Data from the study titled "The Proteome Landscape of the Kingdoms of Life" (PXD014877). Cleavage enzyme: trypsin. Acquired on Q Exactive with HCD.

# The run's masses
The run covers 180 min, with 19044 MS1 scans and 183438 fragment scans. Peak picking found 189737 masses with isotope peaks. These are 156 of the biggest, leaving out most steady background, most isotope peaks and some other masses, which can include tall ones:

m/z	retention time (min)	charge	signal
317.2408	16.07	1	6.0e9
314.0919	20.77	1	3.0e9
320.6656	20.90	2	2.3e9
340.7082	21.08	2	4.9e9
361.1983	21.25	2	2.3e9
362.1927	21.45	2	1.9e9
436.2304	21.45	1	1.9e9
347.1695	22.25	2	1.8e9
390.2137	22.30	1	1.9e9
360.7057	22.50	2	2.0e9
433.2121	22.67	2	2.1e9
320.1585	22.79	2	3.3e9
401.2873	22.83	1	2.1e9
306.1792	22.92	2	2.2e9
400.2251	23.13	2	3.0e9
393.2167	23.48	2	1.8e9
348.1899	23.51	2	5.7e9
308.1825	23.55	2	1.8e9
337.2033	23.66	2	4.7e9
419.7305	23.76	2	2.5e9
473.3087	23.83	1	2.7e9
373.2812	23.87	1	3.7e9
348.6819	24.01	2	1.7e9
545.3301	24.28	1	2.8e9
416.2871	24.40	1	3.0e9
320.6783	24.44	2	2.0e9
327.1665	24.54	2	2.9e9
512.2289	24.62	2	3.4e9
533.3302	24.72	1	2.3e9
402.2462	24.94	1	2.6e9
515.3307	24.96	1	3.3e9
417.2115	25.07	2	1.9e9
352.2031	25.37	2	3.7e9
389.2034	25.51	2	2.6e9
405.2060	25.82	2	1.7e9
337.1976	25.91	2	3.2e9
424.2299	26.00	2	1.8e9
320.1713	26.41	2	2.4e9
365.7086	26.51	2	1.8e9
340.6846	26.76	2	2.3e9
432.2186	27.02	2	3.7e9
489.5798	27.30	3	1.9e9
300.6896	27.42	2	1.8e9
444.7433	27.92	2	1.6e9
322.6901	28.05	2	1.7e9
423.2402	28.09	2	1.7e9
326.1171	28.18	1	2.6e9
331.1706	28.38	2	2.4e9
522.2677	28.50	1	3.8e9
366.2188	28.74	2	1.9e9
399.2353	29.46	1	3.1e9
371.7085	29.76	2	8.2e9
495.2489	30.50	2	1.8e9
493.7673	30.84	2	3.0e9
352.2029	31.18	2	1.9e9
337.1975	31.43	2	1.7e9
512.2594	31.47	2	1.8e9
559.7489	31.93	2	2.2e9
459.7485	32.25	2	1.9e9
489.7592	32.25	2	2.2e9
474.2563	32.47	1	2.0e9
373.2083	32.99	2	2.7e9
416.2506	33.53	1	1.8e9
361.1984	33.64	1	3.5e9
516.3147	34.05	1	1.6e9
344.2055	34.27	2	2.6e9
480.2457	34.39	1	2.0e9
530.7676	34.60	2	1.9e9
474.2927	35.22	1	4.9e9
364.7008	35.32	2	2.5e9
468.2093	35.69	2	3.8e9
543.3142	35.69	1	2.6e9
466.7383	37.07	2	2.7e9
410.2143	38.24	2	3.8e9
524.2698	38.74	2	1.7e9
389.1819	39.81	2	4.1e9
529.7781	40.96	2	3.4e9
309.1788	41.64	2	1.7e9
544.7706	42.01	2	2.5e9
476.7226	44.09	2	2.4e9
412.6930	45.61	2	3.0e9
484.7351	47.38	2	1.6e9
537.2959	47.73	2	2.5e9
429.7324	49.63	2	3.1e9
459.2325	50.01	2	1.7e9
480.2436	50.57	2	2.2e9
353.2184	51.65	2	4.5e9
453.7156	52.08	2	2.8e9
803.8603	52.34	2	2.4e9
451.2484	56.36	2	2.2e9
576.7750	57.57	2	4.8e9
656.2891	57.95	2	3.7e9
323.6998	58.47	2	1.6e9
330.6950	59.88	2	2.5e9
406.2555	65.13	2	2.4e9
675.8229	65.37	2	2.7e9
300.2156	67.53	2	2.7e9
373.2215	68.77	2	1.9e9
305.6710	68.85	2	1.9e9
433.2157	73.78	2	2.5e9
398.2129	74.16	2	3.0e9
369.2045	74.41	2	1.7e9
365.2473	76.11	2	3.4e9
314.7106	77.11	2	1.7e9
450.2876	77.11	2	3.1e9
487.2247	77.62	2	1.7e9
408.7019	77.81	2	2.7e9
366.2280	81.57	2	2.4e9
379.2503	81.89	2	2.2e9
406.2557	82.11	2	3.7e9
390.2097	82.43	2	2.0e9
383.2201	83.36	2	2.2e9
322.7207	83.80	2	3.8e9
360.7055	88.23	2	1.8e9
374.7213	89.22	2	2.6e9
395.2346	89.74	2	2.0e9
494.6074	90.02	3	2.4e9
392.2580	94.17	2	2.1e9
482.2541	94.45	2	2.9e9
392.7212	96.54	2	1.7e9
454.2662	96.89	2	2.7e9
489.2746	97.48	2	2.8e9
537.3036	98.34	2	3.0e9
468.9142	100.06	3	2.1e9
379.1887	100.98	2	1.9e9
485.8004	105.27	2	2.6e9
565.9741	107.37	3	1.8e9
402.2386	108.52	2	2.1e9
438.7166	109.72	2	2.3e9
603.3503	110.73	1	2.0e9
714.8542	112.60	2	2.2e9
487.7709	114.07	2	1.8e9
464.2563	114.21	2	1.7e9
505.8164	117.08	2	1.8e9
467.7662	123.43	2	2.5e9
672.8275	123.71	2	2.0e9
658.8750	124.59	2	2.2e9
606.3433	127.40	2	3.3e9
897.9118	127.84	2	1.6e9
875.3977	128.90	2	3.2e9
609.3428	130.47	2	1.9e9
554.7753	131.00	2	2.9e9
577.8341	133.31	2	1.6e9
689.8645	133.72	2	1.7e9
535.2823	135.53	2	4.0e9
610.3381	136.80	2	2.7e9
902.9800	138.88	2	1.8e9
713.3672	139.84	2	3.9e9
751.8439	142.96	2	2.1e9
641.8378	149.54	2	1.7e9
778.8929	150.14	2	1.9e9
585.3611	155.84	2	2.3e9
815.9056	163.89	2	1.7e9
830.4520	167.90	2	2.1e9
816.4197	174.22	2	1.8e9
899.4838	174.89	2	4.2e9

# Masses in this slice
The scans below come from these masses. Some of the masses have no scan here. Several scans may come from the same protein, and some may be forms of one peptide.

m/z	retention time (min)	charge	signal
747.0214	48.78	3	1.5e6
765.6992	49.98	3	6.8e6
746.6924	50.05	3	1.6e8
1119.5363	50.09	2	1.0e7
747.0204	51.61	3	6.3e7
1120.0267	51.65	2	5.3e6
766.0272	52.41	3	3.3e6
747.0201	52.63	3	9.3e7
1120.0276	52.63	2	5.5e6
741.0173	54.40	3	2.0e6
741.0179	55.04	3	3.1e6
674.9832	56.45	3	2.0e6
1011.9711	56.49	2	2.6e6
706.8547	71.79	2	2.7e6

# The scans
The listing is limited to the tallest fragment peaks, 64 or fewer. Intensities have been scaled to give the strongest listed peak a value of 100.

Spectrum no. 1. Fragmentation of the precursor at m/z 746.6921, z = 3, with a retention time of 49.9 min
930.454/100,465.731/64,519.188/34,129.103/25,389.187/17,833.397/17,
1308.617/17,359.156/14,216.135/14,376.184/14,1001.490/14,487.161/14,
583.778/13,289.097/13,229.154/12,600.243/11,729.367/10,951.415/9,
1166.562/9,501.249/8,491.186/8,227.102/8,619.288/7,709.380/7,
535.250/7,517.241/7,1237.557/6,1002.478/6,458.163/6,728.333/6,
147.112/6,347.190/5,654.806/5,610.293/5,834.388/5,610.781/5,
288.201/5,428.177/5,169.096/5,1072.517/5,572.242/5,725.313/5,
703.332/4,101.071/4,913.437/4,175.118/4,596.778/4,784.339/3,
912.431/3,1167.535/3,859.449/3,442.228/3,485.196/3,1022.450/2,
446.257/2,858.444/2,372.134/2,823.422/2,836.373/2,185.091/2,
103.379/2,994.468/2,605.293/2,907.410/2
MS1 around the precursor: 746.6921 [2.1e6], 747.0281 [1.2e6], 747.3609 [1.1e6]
Peak identities: [(147.112, "y1 +K"), (347.190, "y3 +AE"), (446.257, "y4 +V"), (833.397, "y8"), (930.454, "y9 +P"), (465.731, "y9++"), (1001.490, "y10 +A"), (501.249, "y10++"), (1072.517, "y11 +A"), (216.135, "b2 +SK"), (442.228, "b4 +PE"), (709.380, "b7 +PAV"), (823.422, "b8 +N"), (1166.562, "b13"), (583.778, "b13++"), (1237.557, "b14 +A"), (619.288, "b14++"), (1308.617, "b15 +A"), (654.806, "b15++"), (703.332, "b16++ +P"), (129.103, "y1-H2O"), (912.431, "y9-H2O"), (913.437, "y9-NH3"), (610.293, "b14-H2O++"), (610.781, "b14-NH3++"), (169.096, "int PA"), (185.091, "int PS"), (227.102, "int PE"), (485.196, "int PSGNE")]
Proposed peptide: SKPEPAVNGGGGDAAPSGNEVAEK
Match probability: 0.90
Source protein: Nuclear autoantigenic sperm protein (NASP, A0A8V1A5R8)

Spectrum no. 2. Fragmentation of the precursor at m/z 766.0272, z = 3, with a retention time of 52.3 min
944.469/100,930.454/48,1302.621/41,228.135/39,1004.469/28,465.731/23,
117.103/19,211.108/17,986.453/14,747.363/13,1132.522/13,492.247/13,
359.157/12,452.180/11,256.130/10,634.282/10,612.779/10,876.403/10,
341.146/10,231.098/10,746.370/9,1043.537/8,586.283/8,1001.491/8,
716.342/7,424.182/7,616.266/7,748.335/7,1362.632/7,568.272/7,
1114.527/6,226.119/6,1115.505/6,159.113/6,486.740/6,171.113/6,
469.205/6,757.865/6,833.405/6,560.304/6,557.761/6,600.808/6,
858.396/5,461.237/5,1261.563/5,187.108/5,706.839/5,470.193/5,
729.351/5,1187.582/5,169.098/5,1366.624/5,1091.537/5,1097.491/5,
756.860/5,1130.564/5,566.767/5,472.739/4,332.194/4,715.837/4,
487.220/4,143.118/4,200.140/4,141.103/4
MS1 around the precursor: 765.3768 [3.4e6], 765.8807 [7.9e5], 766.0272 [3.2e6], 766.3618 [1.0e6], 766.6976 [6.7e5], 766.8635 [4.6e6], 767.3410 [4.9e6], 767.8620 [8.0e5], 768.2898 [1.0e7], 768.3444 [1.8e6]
Peak identities: [(746.370, "y7"), (833.405, "y8 +S"), (930.454, "y9 +P"), (465.731, "y9++"), (1001.491, "y10 +A"), (612.779, "b13++"), (1366.624, "b15 +AA"), (492.247, "y10-H2O++"), (256.130, "b2-H2O")]
Proposed peptide: SK[+58.0055]PEPAVNGGGGDAAPSGNEVAEK
Match probability: 0.35
Source protein: Nuclear autoantigenic sperm protein (NASP, A0A8V1A5R8), if the peptide is right

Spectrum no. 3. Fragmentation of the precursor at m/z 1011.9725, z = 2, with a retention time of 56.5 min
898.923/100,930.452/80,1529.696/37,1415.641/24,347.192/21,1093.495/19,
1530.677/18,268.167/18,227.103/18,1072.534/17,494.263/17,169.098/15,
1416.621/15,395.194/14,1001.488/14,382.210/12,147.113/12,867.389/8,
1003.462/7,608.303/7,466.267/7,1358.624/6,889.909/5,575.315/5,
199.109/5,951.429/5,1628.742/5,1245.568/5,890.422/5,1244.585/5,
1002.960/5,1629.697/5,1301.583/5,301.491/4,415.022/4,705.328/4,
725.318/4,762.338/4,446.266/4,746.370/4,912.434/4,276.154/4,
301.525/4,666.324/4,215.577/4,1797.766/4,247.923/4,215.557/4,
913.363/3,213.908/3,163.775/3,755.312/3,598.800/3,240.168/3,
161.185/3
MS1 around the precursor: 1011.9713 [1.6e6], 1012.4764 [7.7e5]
Relative to scan 1, this peptide measures about 215.12 Da lighter. The peaks in common include that scan's y1, y3, y4, y9, y10 and y11. Moved by the same mass: that scan's b4 to 227.103 (b2 here), b7 to 494.263 (b5 here), b8 to 608.303 (b6 here), b13 to 951.429 (b11 here), b15 to 1093.495 (b13 here).
Peak identities: [(147.113, "y1 +K"), (276.154, "y2 +E"), (347.192, "y3 +A"), (446.266, "y4 +V"), (575.315, "y5 +E"), (746.370, "y7 +GN"), (930.452, "y9 +PS"), (1001.488, "y10 +A"), (1072.534, "y11 +A"), (1244.585, "y13 +GD"), (1301.583, "y14 +G"), (1358.624, "y15 +G"), (1415.641, "y16 +G"), (1529.696, "y17 +N"), (1628.742, "y18 +V"), (898.923, "y20++ +PA"), (227.103, "b2 +PE"), (395.194, "b4 +PA"), (494.263, "b5 +V"), (608.303, "b6 +N"), (951.429, "b11"), (1093.495, "b13 +AA"), (912.434, "y9-H2O"), (889.909, "y20-H2O++"), (890.422, "y20-NH3++"), (705.328, "b8-NH3"), (762.338, "b9-NH3"), (199.109, "a2"), (466.267, "a5"), (1002.960, "parent-H2O++"), (1003.462, "parent-NH3++"), (169.098, "int PA"), (268.167, "int PAV"), (382.210, "int PAVN")]
Proposed peptide: PEPAVNGGGGDAAPSGNEVAEK
Match probability: 0.99
Source protein: Nuclear autoantigenic sperm protein (NASP, A0A8V1A5R8)

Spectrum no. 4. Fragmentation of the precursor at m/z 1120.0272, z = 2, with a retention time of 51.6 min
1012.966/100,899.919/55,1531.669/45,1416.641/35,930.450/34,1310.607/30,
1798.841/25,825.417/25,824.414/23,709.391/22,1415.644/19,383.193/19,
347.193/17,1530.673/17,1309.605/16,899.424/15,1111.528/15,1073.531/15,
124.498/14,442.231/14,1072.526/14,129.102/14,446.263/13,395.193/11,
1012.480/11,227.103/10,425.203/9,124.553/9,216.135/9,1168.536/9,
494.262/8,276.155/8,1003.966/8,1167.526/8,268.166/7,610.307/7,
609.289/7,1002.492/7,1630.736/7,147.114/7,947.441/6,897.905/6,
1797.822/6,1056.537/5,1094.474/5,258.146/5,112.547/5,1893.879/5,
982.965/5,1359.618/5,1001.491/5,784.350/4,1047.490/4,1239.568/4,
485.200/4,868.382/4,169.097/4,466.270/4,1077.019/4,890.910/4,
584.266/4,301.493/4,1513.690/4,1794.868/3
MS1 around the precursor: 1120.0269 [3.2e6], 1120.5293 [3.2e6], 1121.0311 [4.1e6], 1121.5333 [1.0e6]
Compared with scan 1, this peptide measures about 0.99 Da heavier. The peaks in common include that scan's b4, b7, y1, y3, y4, y9, y10 and y11. Shifted by that mass, divided by the ion's charge: scan 1's b8 to 824.414, b13 to 1167.526, b13++ to 584.266, b15 to 1309.605.
Peak identities: [(147.114, "y1 +K"), (276.155, "y2 +E"), (347.193, "y3 +A"), (446.263, "y4 +V"), (930.450, "y9"), (1001.491, "y10 +A"), (1072.526, "y11 +A"), (1415.644, "y16"), (1530.673, "y17 +N[+0.9840]"), (1797.822, "y20 +PAV"), (899.424, "y20++"), (1012.480, "y22++ +PE"), (216.135, "b2 +SK"), (442.231, "b4 +PE"), (709.391, "b7 +PAV"), (824.414, "b8 +N[+0.9840]"), (1167.526, "b13"), (584.266, "b13++"), (1309.605, "b15 +AA"), (129.102, "y1-H2O"), (258.146, "y2-H2O"), (890.910, "y20-NH3++"), (1003.966, "y22-NH3++"), (425.203, "b4-NH3"), (1111.528, "parent-NH3++"), (268.166, "int PAV"), (383.193, "int PAVN[+0.9840]"), (395.193, "int PEPA"), (485.200, "int PSGNE"), (494.262, "int PEPAV"), (609.289, "int PEPAVN[+0.9840]"), (1073.531, "y11 M+1"), (1168.536, "b13 M+1")]
Proposed peptide: SKPEPAVN[+0.9840]GGGGDAAPSGNEVAEK
Match probability: 0.90
Source protein: Nuclear autoantigenic sperm protein (NASP, A0A8V1A5R8)

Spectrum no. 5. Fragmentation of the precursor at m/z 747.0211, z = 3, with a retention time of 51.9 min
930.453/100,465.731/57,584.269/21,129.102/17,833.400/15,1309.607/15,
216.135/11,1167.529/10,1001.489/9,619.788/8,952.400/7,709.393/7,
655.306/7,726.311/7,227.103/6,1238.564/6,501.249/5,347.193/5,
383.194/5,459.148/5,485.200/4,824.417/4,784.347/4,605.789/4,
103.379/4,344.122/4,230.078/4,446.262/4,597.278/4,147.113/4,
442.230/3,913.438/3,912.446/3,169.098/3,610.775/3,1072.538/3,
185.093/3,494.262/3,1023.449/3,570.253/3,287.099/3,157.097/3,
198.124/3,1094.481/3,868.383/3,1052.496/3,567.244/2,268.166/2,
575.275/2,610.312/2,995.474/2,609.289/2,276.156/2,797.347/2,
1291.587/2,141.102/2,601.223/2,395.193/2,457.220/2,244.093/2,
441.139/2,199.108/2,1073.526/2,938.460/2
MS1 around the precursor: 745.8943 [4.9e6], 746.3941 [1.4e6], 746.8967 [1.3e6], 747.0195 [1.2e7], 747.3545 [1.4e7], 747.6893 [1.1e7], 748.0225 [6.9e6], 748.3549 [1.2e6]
The same neutral mass as scan 4, at another charge and at about the same time. Shared peaks include that scan's b15, y1, y2, y3, y4, y9, y10 and y11.
Peak identities: [(147.113, "y1 +K"), (276.156, "y2 +E"), (347.193, "y3 +A"), (446.262, "y4 +V"), (833.400, "y8"), (930.453, "y9 +P"), (465.731, "y9++"), (1001.489, "y10 +A"), (501.249, "y10++"), (1072.538, "y11 +A"), (216.135, "b2 +SK"), (157.097, "b3++ +P"), (442.230, "b4 +E"), (709.393, "b7 +PAV"), (824.417, "b8 +N[+0.9840]"), (938.460, "b10 +GG"), (995.474, "b11 +G"), (1052.496, "b12 +G"), (1167.529, "b13 +D"), (584.269, "b13++"), (1238.564, "b14 +A"), (619.788, "b14++"), (1309.607, "b15 +A"), (655.306, "b15++"), (129.102, "y1-H2O"), (912.446, "y9-H2O"), (457.220, "y9-NH3++"), (198.124, "b2-H2O"), (199.108, "b2-NH3"), (1291.587, "b15-H2O"), (141.102, "int PA-CO"), (169.098, "int PA"), (185.093, "int PS"), (227.103, "int PE"), (230.078, "int N[+0.9840]GG"), (244.093, "int NE"), (268.166, "int PAV"), (287.099, "int N[+0.9840]GGG"), (383.194, "int PAVN[+0.9840]"), (395.193, "int PEPA"), (485.200, "int PSGNE"), (494.262, "int PEPAV"), (609.289, "int PEPAVN[+0.9840]")]
Proposed peptide: SKPEPAVN[+0.9840]GGGGDAAPSGNEVAEK
Match probability: 0.99
Source protein: Nuclear autoantigenic sperm protein (NASP, A0A8V1A5R8)

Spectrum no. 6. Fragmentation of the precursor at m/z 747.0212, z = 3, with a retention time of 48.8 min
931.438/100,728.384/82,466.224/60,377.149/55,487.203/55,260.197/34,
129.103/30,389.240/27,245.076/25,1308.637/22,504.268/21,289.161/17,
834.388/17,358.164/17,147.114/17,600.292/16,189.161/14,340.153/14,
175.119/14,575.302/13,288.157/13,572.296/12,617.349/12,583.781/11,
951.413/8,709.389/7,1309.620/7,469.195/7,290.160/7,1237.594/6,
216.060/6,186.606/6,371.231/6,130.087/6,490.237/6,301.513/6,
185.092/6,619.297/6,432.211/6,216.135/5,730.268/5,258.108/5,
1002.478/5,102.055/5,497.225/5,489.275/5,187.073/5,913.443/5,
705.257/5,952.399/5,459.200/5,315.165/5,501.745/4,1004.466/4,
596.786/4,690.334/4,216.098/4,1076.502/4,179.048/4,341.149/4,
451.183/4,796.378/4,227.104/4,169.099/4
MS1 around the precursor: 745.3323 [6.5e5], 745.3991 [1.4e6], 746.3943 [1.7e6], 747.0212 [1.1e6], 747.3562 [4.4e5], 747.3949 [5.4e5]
The same precursor as scan 5, but 3 min earlier. A modification may sit on another residue here, which would move the fragments between the two sites. Shared peaks include that scan's b2, b7 and y1.
Peak identities: [(147.114, "y1 +K"), (575.302, "y5"), (288.157, "y5++"), (690.334, "y6 +N[+0.9840]"), (834.388, "y8 +SG"), (931.438, "y9 +P"), (466.224, "y9++"), (1002.478, "y10 +A"), (501.745, "y10++"), (1076.502, "y23++"), (216.135, "b2 +SK"), (709.389, "b7"), (583.781, "b13++"), (1237.594, "b14 +A"), (619.297, "b14++"), (1308.637, "b15 +A"), (129.103, "y1-H2O"), (130.087, "y1-NH3"), (913.443, "y9-H2O"), (258.108, "int DAA"), (102.055, "Imm-E")]
Proposed peptide: SKPEPAVNGGGGDAAPSGN[+0.9840]EVAEK
Match probability: 0.90
Source protein: Nuclear autoantigenic sperm protein (NASP, A0A8V1A5R8)

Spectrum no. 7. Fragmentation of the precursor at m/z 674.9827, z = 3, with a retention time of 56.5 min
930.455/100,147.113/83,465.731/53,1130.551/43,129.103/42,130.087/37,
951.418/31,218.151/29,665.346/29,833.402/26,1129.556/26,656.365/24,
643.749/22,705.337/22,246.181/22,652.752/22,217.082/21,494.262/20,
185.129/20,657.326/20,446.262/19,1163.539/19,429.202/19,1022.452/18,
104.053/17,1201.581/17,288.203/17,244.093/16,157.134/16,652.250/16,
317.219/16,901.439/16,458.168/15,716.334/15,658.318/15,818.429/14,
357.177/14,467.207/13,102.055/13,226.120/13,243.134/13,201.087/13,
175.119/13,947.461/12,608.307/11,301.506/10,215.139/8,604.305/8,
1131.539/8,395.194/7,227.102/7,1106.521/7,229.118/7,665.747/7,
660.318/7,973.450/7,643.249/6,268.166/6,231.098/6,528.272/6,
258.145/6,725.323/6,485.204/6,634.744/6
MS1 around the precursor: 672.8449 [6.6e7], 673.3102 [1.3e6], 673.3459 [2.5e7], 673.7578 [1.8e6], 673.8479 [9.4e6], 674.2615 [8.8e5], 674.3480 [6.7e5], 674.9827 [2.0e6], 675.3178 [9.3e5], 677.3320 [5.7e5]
Same neutral mass as scan 3, in a different charge state and at about the same time. Recurring here: that scan's b2, b4, b5, b6, b11, y1, y4 and y9.
Peak identities: [(147.113, "y1 +K"), (446.262, "y4 +VAE"), (833.402, "y8"), (930.455, "y9 +P"), (465.731, "y9++"), (227.102, "b2 +PE"), (395.194, "b4 +PA"), (494.262, "b5 +V"), (608.307, "b6 +N"), (951.418, "b11"), (1022.452, "b12 +A"), (129.103, "y1-H2O"), (130.087, "y1-NH3"), (258.145, "y2-H2O"), (244.093, "int GDA"), (268.166, "int PAV"), (429.202, "int EVAE"), (102.055, "Imm-E")]
Proposed peptide: PEPAVNGGGGDAAPSGNEVAEK
Match probability: 0.90
Source protein: Nuclear autoantigenic sperm protein (NASP, A0A8V1A5R8)

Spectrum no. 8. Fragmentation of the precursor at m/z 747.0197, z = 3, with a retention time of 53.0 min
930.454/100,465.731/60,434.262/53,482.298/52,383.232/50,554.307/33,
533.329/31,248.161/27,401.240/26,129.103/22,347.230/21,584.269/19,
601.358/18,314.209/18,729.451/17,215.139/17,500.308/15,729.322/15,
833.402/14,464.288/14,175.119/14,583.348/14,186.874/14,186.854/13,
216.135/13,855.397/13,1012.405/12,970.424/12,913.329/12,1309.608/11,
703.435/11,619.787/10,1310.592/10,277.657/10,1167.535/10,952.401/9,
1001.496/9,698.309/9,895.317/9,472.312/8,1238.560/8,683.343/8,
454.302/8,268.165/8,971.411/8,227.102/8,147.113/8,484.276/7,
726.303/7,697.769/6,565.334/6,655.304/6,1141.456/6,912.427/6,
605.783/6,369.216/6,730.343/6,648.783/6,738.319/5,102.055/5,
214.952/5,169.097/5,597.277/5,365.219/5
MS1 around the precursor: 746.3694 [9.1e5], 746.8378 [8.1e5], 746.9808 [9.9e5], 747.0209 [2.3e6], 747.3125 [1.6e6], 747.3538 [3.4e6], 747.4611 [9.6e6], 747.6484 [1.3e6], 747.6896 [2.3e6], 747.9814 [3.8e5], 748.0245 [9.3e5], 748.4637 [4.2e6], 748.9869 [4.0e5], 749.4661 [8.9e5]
Same neutral mass as scan 4, at another charge. The peaks in common include that scan's b2, b13, b13++, b15, y1, y9 and y10.
Peak identities: [(147.113, "y1 +K"), (833.402, "y8"), (930.454, "y9 +P"), (465.731, "y9++"), (1001.496, "y10 +A"), (216.135, "b2 +SK"), (1167.535, "b13"), (584.269, "b13++"), (1238.560, "b14 +A"), (619.787, "b14++"), (1309.608, "b15 +A"), (655.304, "b15++"), (129.103, "y1-H2O"), (268.165, "int PAV"), (102.055, "Imm-E")]
Proposed peptide: SKPEPAVN[+0.9840]GGGGDAAPSGNEVAEK
Match probability: 0.80
Source protein: Nuclear autoantigenic sperm protein (NASP, A0A8V1A5R8), if the peptide is right

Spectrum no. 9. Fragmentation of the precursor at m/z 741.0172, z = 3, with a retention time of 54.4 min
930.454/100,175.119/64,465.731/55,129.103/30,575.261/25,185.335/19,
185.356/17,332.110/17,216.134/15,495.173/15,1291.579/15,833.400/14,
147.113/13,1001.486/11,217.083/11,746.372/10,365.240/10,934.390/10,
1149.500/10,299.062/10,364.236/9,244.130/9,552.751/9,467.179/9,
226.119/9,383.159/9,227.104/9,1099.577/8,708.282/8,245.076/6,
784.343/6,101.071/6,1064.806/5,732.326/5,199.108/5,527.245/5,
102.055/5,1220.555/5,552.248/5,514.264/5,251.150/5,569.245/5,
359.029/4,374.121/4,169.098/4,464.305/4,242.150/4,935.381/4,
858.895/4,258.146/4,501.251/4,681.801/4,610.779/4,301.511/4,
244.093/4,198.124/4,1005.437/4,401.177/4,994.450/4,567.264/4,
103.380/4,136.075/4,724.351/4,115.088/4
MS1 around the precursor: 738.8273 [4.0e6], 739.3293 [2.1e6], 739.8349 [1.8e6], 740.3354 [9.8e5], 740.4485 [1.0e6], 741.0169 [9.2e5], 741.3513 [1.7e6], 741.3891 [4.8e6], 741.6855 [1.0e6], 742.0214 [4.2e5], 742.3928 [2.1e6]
Peak identities: [(147.113, "y1 +K"), (746.372, "y7"), (833.400, "y8 +S"), (930.454, "y9 +P"), (465.731, "y9++"), (1001.486, "y10 +A"), (501.251, "y10++"), (216.134, "b2 +SK"), (575.261, "b13++"), (1220.555, "b14 +A"), (610.779, "b14++"), (1291.579, "b15 +A"), (129.103, "y1-H2O"), (258.146, "y2-H2O"), (994.450, "y22-H2O++"), (198.124, "b2-H2O"), (199.108, "b2-NH3"), (169.098, "int PA"), (227.104, "int PE"), (244.093, "int NE"), (102.055, "Imm-E")]
Proposed peptide: SKPEPAVN[-17.0265]GGGGDAAPSGNEVAEK
Match probability: 0.30
Source protein: Nuclear autoantigenic sperm protein (NASP, A0A8V1A5R8), if the peptide is right

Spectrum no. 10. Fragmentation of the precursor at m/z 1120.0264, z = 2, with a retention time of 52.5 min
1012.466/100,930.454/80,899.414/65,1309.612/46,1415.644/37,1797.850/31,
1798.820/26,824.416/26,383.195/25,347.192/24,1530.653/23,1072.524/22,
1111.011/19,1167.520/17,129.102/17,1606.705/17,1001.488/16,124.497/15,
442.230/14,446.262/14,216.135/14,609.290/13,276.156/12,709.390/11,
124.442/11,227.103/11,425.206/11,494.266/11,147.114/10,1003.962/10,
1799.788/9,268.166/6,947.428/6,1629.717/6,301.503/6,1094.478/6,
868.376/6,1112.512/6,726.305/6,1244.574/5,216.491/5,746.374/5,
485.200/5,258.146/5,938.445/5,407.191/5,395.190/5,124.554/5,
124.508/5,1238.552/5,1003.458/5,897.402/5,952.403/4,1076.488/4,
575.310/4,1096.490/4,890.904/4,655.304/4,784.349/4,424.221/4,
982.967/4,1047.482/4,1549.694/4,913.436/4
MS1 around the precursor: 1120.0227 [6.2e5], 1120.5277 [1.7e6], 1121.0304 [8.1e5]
The same precursor as scan 4. The peaks in common include that scan's y9, y10, y11, y16, y17, y20, y20++ and y22++.
Peak identities: [(147.114, "y1 +K"), (276.156, "y2 +E"), (347.192, "y3 +A"), (446.262, "y4 +V"), (575.310, "y5 +E"), (746.374, "y7 +GN"), (930.454, "y9 +PS"), (1001.488, "y10 +A"), (1072.524, "y11 +A"), (1244.574, "y13 +GD"), (1415.644, "y16 +GGG"), (1530.653, "y17 +N[+0.9840]"), (1629.717, "y18 +V"), (1797.850, "y20 +PA"), (899.414, "y20++"), (1012.466, "y22++ +PE"), (216.135, "b2 +SK"), (442.230, "b4 +PE"), (709.390, "b7 +PAV"), (824.416, "b8 +N[+0.9840]"), (938.445, "b10 +GG"), (1167.520, "b13 +GGD"), (1238.552, "b14 +A"), (1309.612, "b15 +A"), (655.304, "b15++"), (897.402, "b20++"), (129.102, "y1-H2O"), (258.146, "y2-H2O"), (913.436, "y9-NH3"), (890.904, "y20-NH3++"), (1003.458, "y22-H2O++"), (1003.962, "y22-NH3++"), (424.221, "b4-H2O"), (425.206, "b4-NH3"), (1111.011, "parent-H2O++"), (227.103, "int PE"), (268.166, "int PAV"), (383.195, "int PAVN[+0.9840]"), (395.190, "int PEPA"), (485.200, "int PSGNE"), (609.290, "int PEPAVN[+0.9840]")]
Proposed peptide: SKPEPAVN[+0.9840]GGGGDAAPSGNEVAEK
Match probability: 0.99
Source protein: Nuclear autoantigenic sperm protein (NASP, A0A8V1A5R8)

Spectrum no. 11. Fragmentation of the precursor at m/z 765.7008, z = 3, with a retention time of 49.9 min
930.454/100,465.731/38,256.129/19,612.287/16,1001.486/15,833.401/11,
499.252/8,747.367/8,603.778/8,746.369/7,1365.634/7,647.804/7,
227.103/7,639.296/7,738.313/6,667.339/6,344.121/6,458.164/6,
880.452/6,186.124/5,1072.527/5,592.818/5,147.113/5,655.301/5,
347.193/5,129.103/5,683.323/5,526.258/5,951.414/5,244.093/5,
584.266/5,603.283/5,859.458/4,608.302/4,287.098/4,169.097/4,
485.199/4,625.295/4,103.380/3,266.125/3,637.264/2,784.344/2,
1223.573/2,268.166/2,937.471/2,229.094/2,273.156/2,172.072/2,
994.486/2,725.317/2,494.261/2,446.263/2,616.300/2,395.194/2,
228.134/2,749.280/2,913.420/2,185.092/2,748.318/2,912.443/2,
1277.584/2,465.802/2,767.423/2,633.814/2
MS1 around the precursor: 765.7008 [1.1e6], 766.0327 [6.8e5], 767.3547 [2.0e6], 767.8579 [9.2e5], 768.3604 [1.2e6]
Against scan 1, this peptide measures about 57.03 Da heavier. The peaks in common include scan 1's y1, y3, y4, y8, y9, y9++, y10 and y11. Moved by the same mass, divided by the ion's charge: scan 1's b2 to 273.156, b4 to 499.252, b8 to 880.452, b13 to 1223.573, b13++ to 612.287.
Peak identities: [(147.113, "y1 +K"), (347.193, "y3 +AE"), (446.263, "y4 +V"), (746.369, "y7 +GNE"), (833.401, "y8 +S"), (930.454, "y9 +P"), (465.731, "y9++"), (1001.486, "y10 +A"), (1072.527, "y11 +A"), (273.156, "b2 +SK[+57.0215]"), (499.252, "b4 +PE"), (667.339, "b6 +PA"), (880.452, "b8 +VN"), (937.471, "b9 +G"), (994.486, "b10 +G"), (526.258, "b11++ +G"), (1223.573, "b13 +GD"), (612.287, "b13++"), (647.804, "b14++ +A"), (1365.634, "b15 +A"), (683.323, "b15++"), (129.103, "y1-H2O"), (912.443, "y9-H2O"), (913.420, "y9-NH3"), (256.129, "b2-NH3"), (603.283, "b13-H2O++"), (603.778, "b13-NH3++"), (1277.584, "b14-NH3"), (639.296, "b14-NH3++"), (169.097, "int PA"), (172.072, "int NG"), (185.092, "int PS"), (227.103, "int PE"), (229.094, "int NGG"), (244.093, "int NE"), (268.166, "int PAV"), (287.098, "int GGGD"), (395.194, "int PEPA"), (485.199, "int PSGNE"), (494.261, "int PEPAV"), (584.266, "int PSGNEV"), (608.302, "int PEPAVN")]
Proposed peptide: SK[+57.0215]PEPAVNGGGGDAAPSGNEVAEK
Match probability: 0.70
Source protein: Nuclear autoantigenic sperm protein (NASP, A0A8V1A5R8), if the peptide is right

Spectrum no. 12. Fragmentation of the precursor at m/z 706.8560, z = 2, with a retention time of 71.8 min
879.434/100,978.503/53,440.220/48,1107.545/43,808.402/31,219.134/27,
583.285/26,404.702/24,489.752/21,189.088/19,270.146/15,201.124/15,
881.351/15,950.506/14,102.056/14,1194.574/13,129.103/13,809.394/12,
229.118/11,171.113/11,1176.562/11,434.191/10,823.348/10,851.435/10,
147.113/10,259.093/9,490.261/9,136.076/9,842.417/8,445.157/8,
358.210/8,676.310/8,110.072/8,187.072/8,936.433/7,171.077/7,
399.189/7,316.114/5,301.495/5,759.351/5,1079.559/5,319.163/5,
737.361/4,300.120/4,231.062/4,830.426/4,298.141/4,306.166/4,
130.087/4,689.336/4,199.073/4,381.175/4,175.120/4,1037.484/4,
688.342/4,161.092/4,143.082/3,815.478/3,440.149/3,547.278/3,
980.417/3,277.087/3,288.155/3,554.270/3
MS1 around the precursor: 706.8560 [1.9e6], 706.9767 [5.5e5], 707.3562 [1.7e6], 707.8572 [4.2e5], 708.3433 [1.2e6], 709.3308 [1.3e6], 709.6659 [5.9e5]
Peak identities: [(219.134, "y2 +TV"), (306.166, "y3 +S"), (830.426, "y9"), (583.285, "b5"), (737.361, "b7 +PG"), (808.402, "b8 +A"), (404.702, "b8++"), (879.434, "b9 +A"), (440.220, "b9++"), (978.503, "b10 +V"), (489.752, "b10++"), (1107.545, "b11 +E"), (554.270, "b11++"), (1194.574, "b12 +S"), (201.124, "y2-H2O"), (288.155, "y3-H2O"), (1176.562, "b12-H2O"), (851.435, "a9"), (950.506, "a10"), (143.082, "int AA"), (161.092, "int ST-CO"), (171.077, "int ST-H2O"), (171.113, "int AV"), (189.088, "int ST"), (229.118, "int VE"), (298.141, "int PQ[+0.9840]A"), (102.056, "Imm-E")]
Proposed peptide: RPQ[+0.9840]AEPGAAVESTV
Match probability: 0.95
Source protein: Nuclear autoantigenic sperm protein (NASP, A0A8V1A5R8)

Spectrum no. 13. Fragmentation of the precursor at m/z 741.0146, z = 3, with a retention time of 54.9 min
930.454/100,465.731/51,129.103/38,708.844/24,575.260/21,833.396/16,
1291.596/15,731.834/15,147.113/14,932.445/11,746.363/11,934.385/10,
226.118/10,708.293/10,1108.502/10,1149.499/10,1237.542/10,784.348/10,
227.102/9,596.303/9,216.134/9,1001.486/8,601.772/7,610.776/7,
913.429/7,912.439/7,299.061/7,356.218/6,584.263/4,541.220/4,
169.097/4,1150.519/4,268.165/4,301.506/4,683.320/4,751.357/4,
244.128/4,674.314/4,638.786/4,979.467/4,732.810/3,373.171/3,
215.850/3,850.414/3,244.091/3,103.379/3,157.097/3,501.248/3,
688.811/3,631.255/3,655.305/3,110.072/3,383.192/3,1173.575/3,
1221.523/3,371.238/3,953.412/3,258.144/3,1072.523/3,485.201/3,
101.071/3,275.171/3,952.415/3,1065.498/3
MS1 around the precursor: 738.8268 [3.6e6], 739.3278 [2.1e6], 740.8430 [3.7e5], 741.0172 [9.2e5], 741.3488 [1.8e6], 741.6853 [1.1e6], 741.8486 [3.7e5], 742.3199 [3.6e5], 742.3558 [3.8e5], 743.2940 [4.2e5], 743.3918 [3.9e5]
Peak identities: [(147.113, "y1 +K"), (746.363, "y7"), (833.396, "y8 +S"), (930.454, "y9 +P"), (465.731, "y9++"), (1001.486, "y10 +A"), (501.248, "y10++"), (1072.523, "y11 +A"), (216.134, "b2 +SK"), (157.097, "b3++ +P"), (1149.499, "b13"), (575.260, "b13++"), (610.776, "b14++ +A"), (1291.596, "b15 +A"), (129.103, "y1-H2O"), (258.144, "y2-H2O"), (912.439, "y9-H2O"), (913.429, "y9-NH3"), (601.772, "b14-H2O++"), (169.097, "int PA"), (227.102, "int PE"), (244.091, "int NE"), (268.165, "int PAV"), (485.201, "int PSGNE"), (584.263, "int PSGNEV")]
Proposed peptide: SKPEPAVN[-17.0265]GGGGDAAPSGNEVAEK
Match probability: 0.35
Source protein: Nuclear autoantigenic sperm protein (NASP, A0A8V1A5R8), if the peptide is right

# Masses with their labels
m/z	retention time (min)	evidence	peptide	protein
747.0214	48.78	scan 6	SKPEPAVNGGGGDAAPSGN[+0.9840]EVAEK	NASP
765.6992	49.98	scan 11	SK[+57.0215]PEPAVNGGGGDAAPSGNEVAEK (uncertain)	NASP, if the peptide is right
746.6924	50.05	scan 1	SKPEPAVNGGGGDAAPSGNEVAEK	NASP
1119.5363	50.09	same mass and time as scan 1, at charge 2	SKPEPAVNGGGGDAAPSGNEVAEK	NASP
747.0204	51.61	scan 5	SKPEPAVN[+0.9840]GGGGDAAPSGNEVAEK	NASP
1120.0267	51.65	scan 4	SKPEPAVN[+0.9840]GGGGDAAPSGNEVAEK	NASP
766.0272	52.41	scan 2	SK[+58.0055]PEPAVNGGGGDAAPSGNEVAEK (only a guess)	NASP, if the peptide is right
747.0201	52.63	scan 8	SKPEPAVN[+0.9840]GGGGDAAPSGNEVAEK (uncertain)	NASP, if the peptide is right
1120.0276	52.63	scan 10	SKPEPAVN[+0.9840]GGGGDAAPSGNEVAEK	NASP
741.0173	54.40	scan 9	SKPEPAVN[-17.0265]GGGGDAAPSGNEVAEK (only a guess)	NASP, if the peptide is right
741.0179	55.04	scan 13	SKPEPAVN[-17.0265]GGGGDAAPSGNEVAEK (only a guess)	NASP, if the peptide is right
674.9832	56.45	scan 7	PEPAVNGGGGDAAPSGNEVAEK	NASP
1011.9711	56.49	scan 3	PEPAVNGGGGDAAPSGNEVAEK	NASP
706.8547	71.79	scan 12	RPQ[+0.9840]AEPGAAVESTV	NASP

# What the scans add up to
- Scans 1, 3, 4, 5, 6, 7, 10 and 12: 3 peptides of Nuclear autoantigenic sperm protein (NASP, A0A8V1A5R8). These scans cover residues 677-700 and 708-721 of its 721 residues. Scans 2, 8, 9, 11 and 13 may belong here too.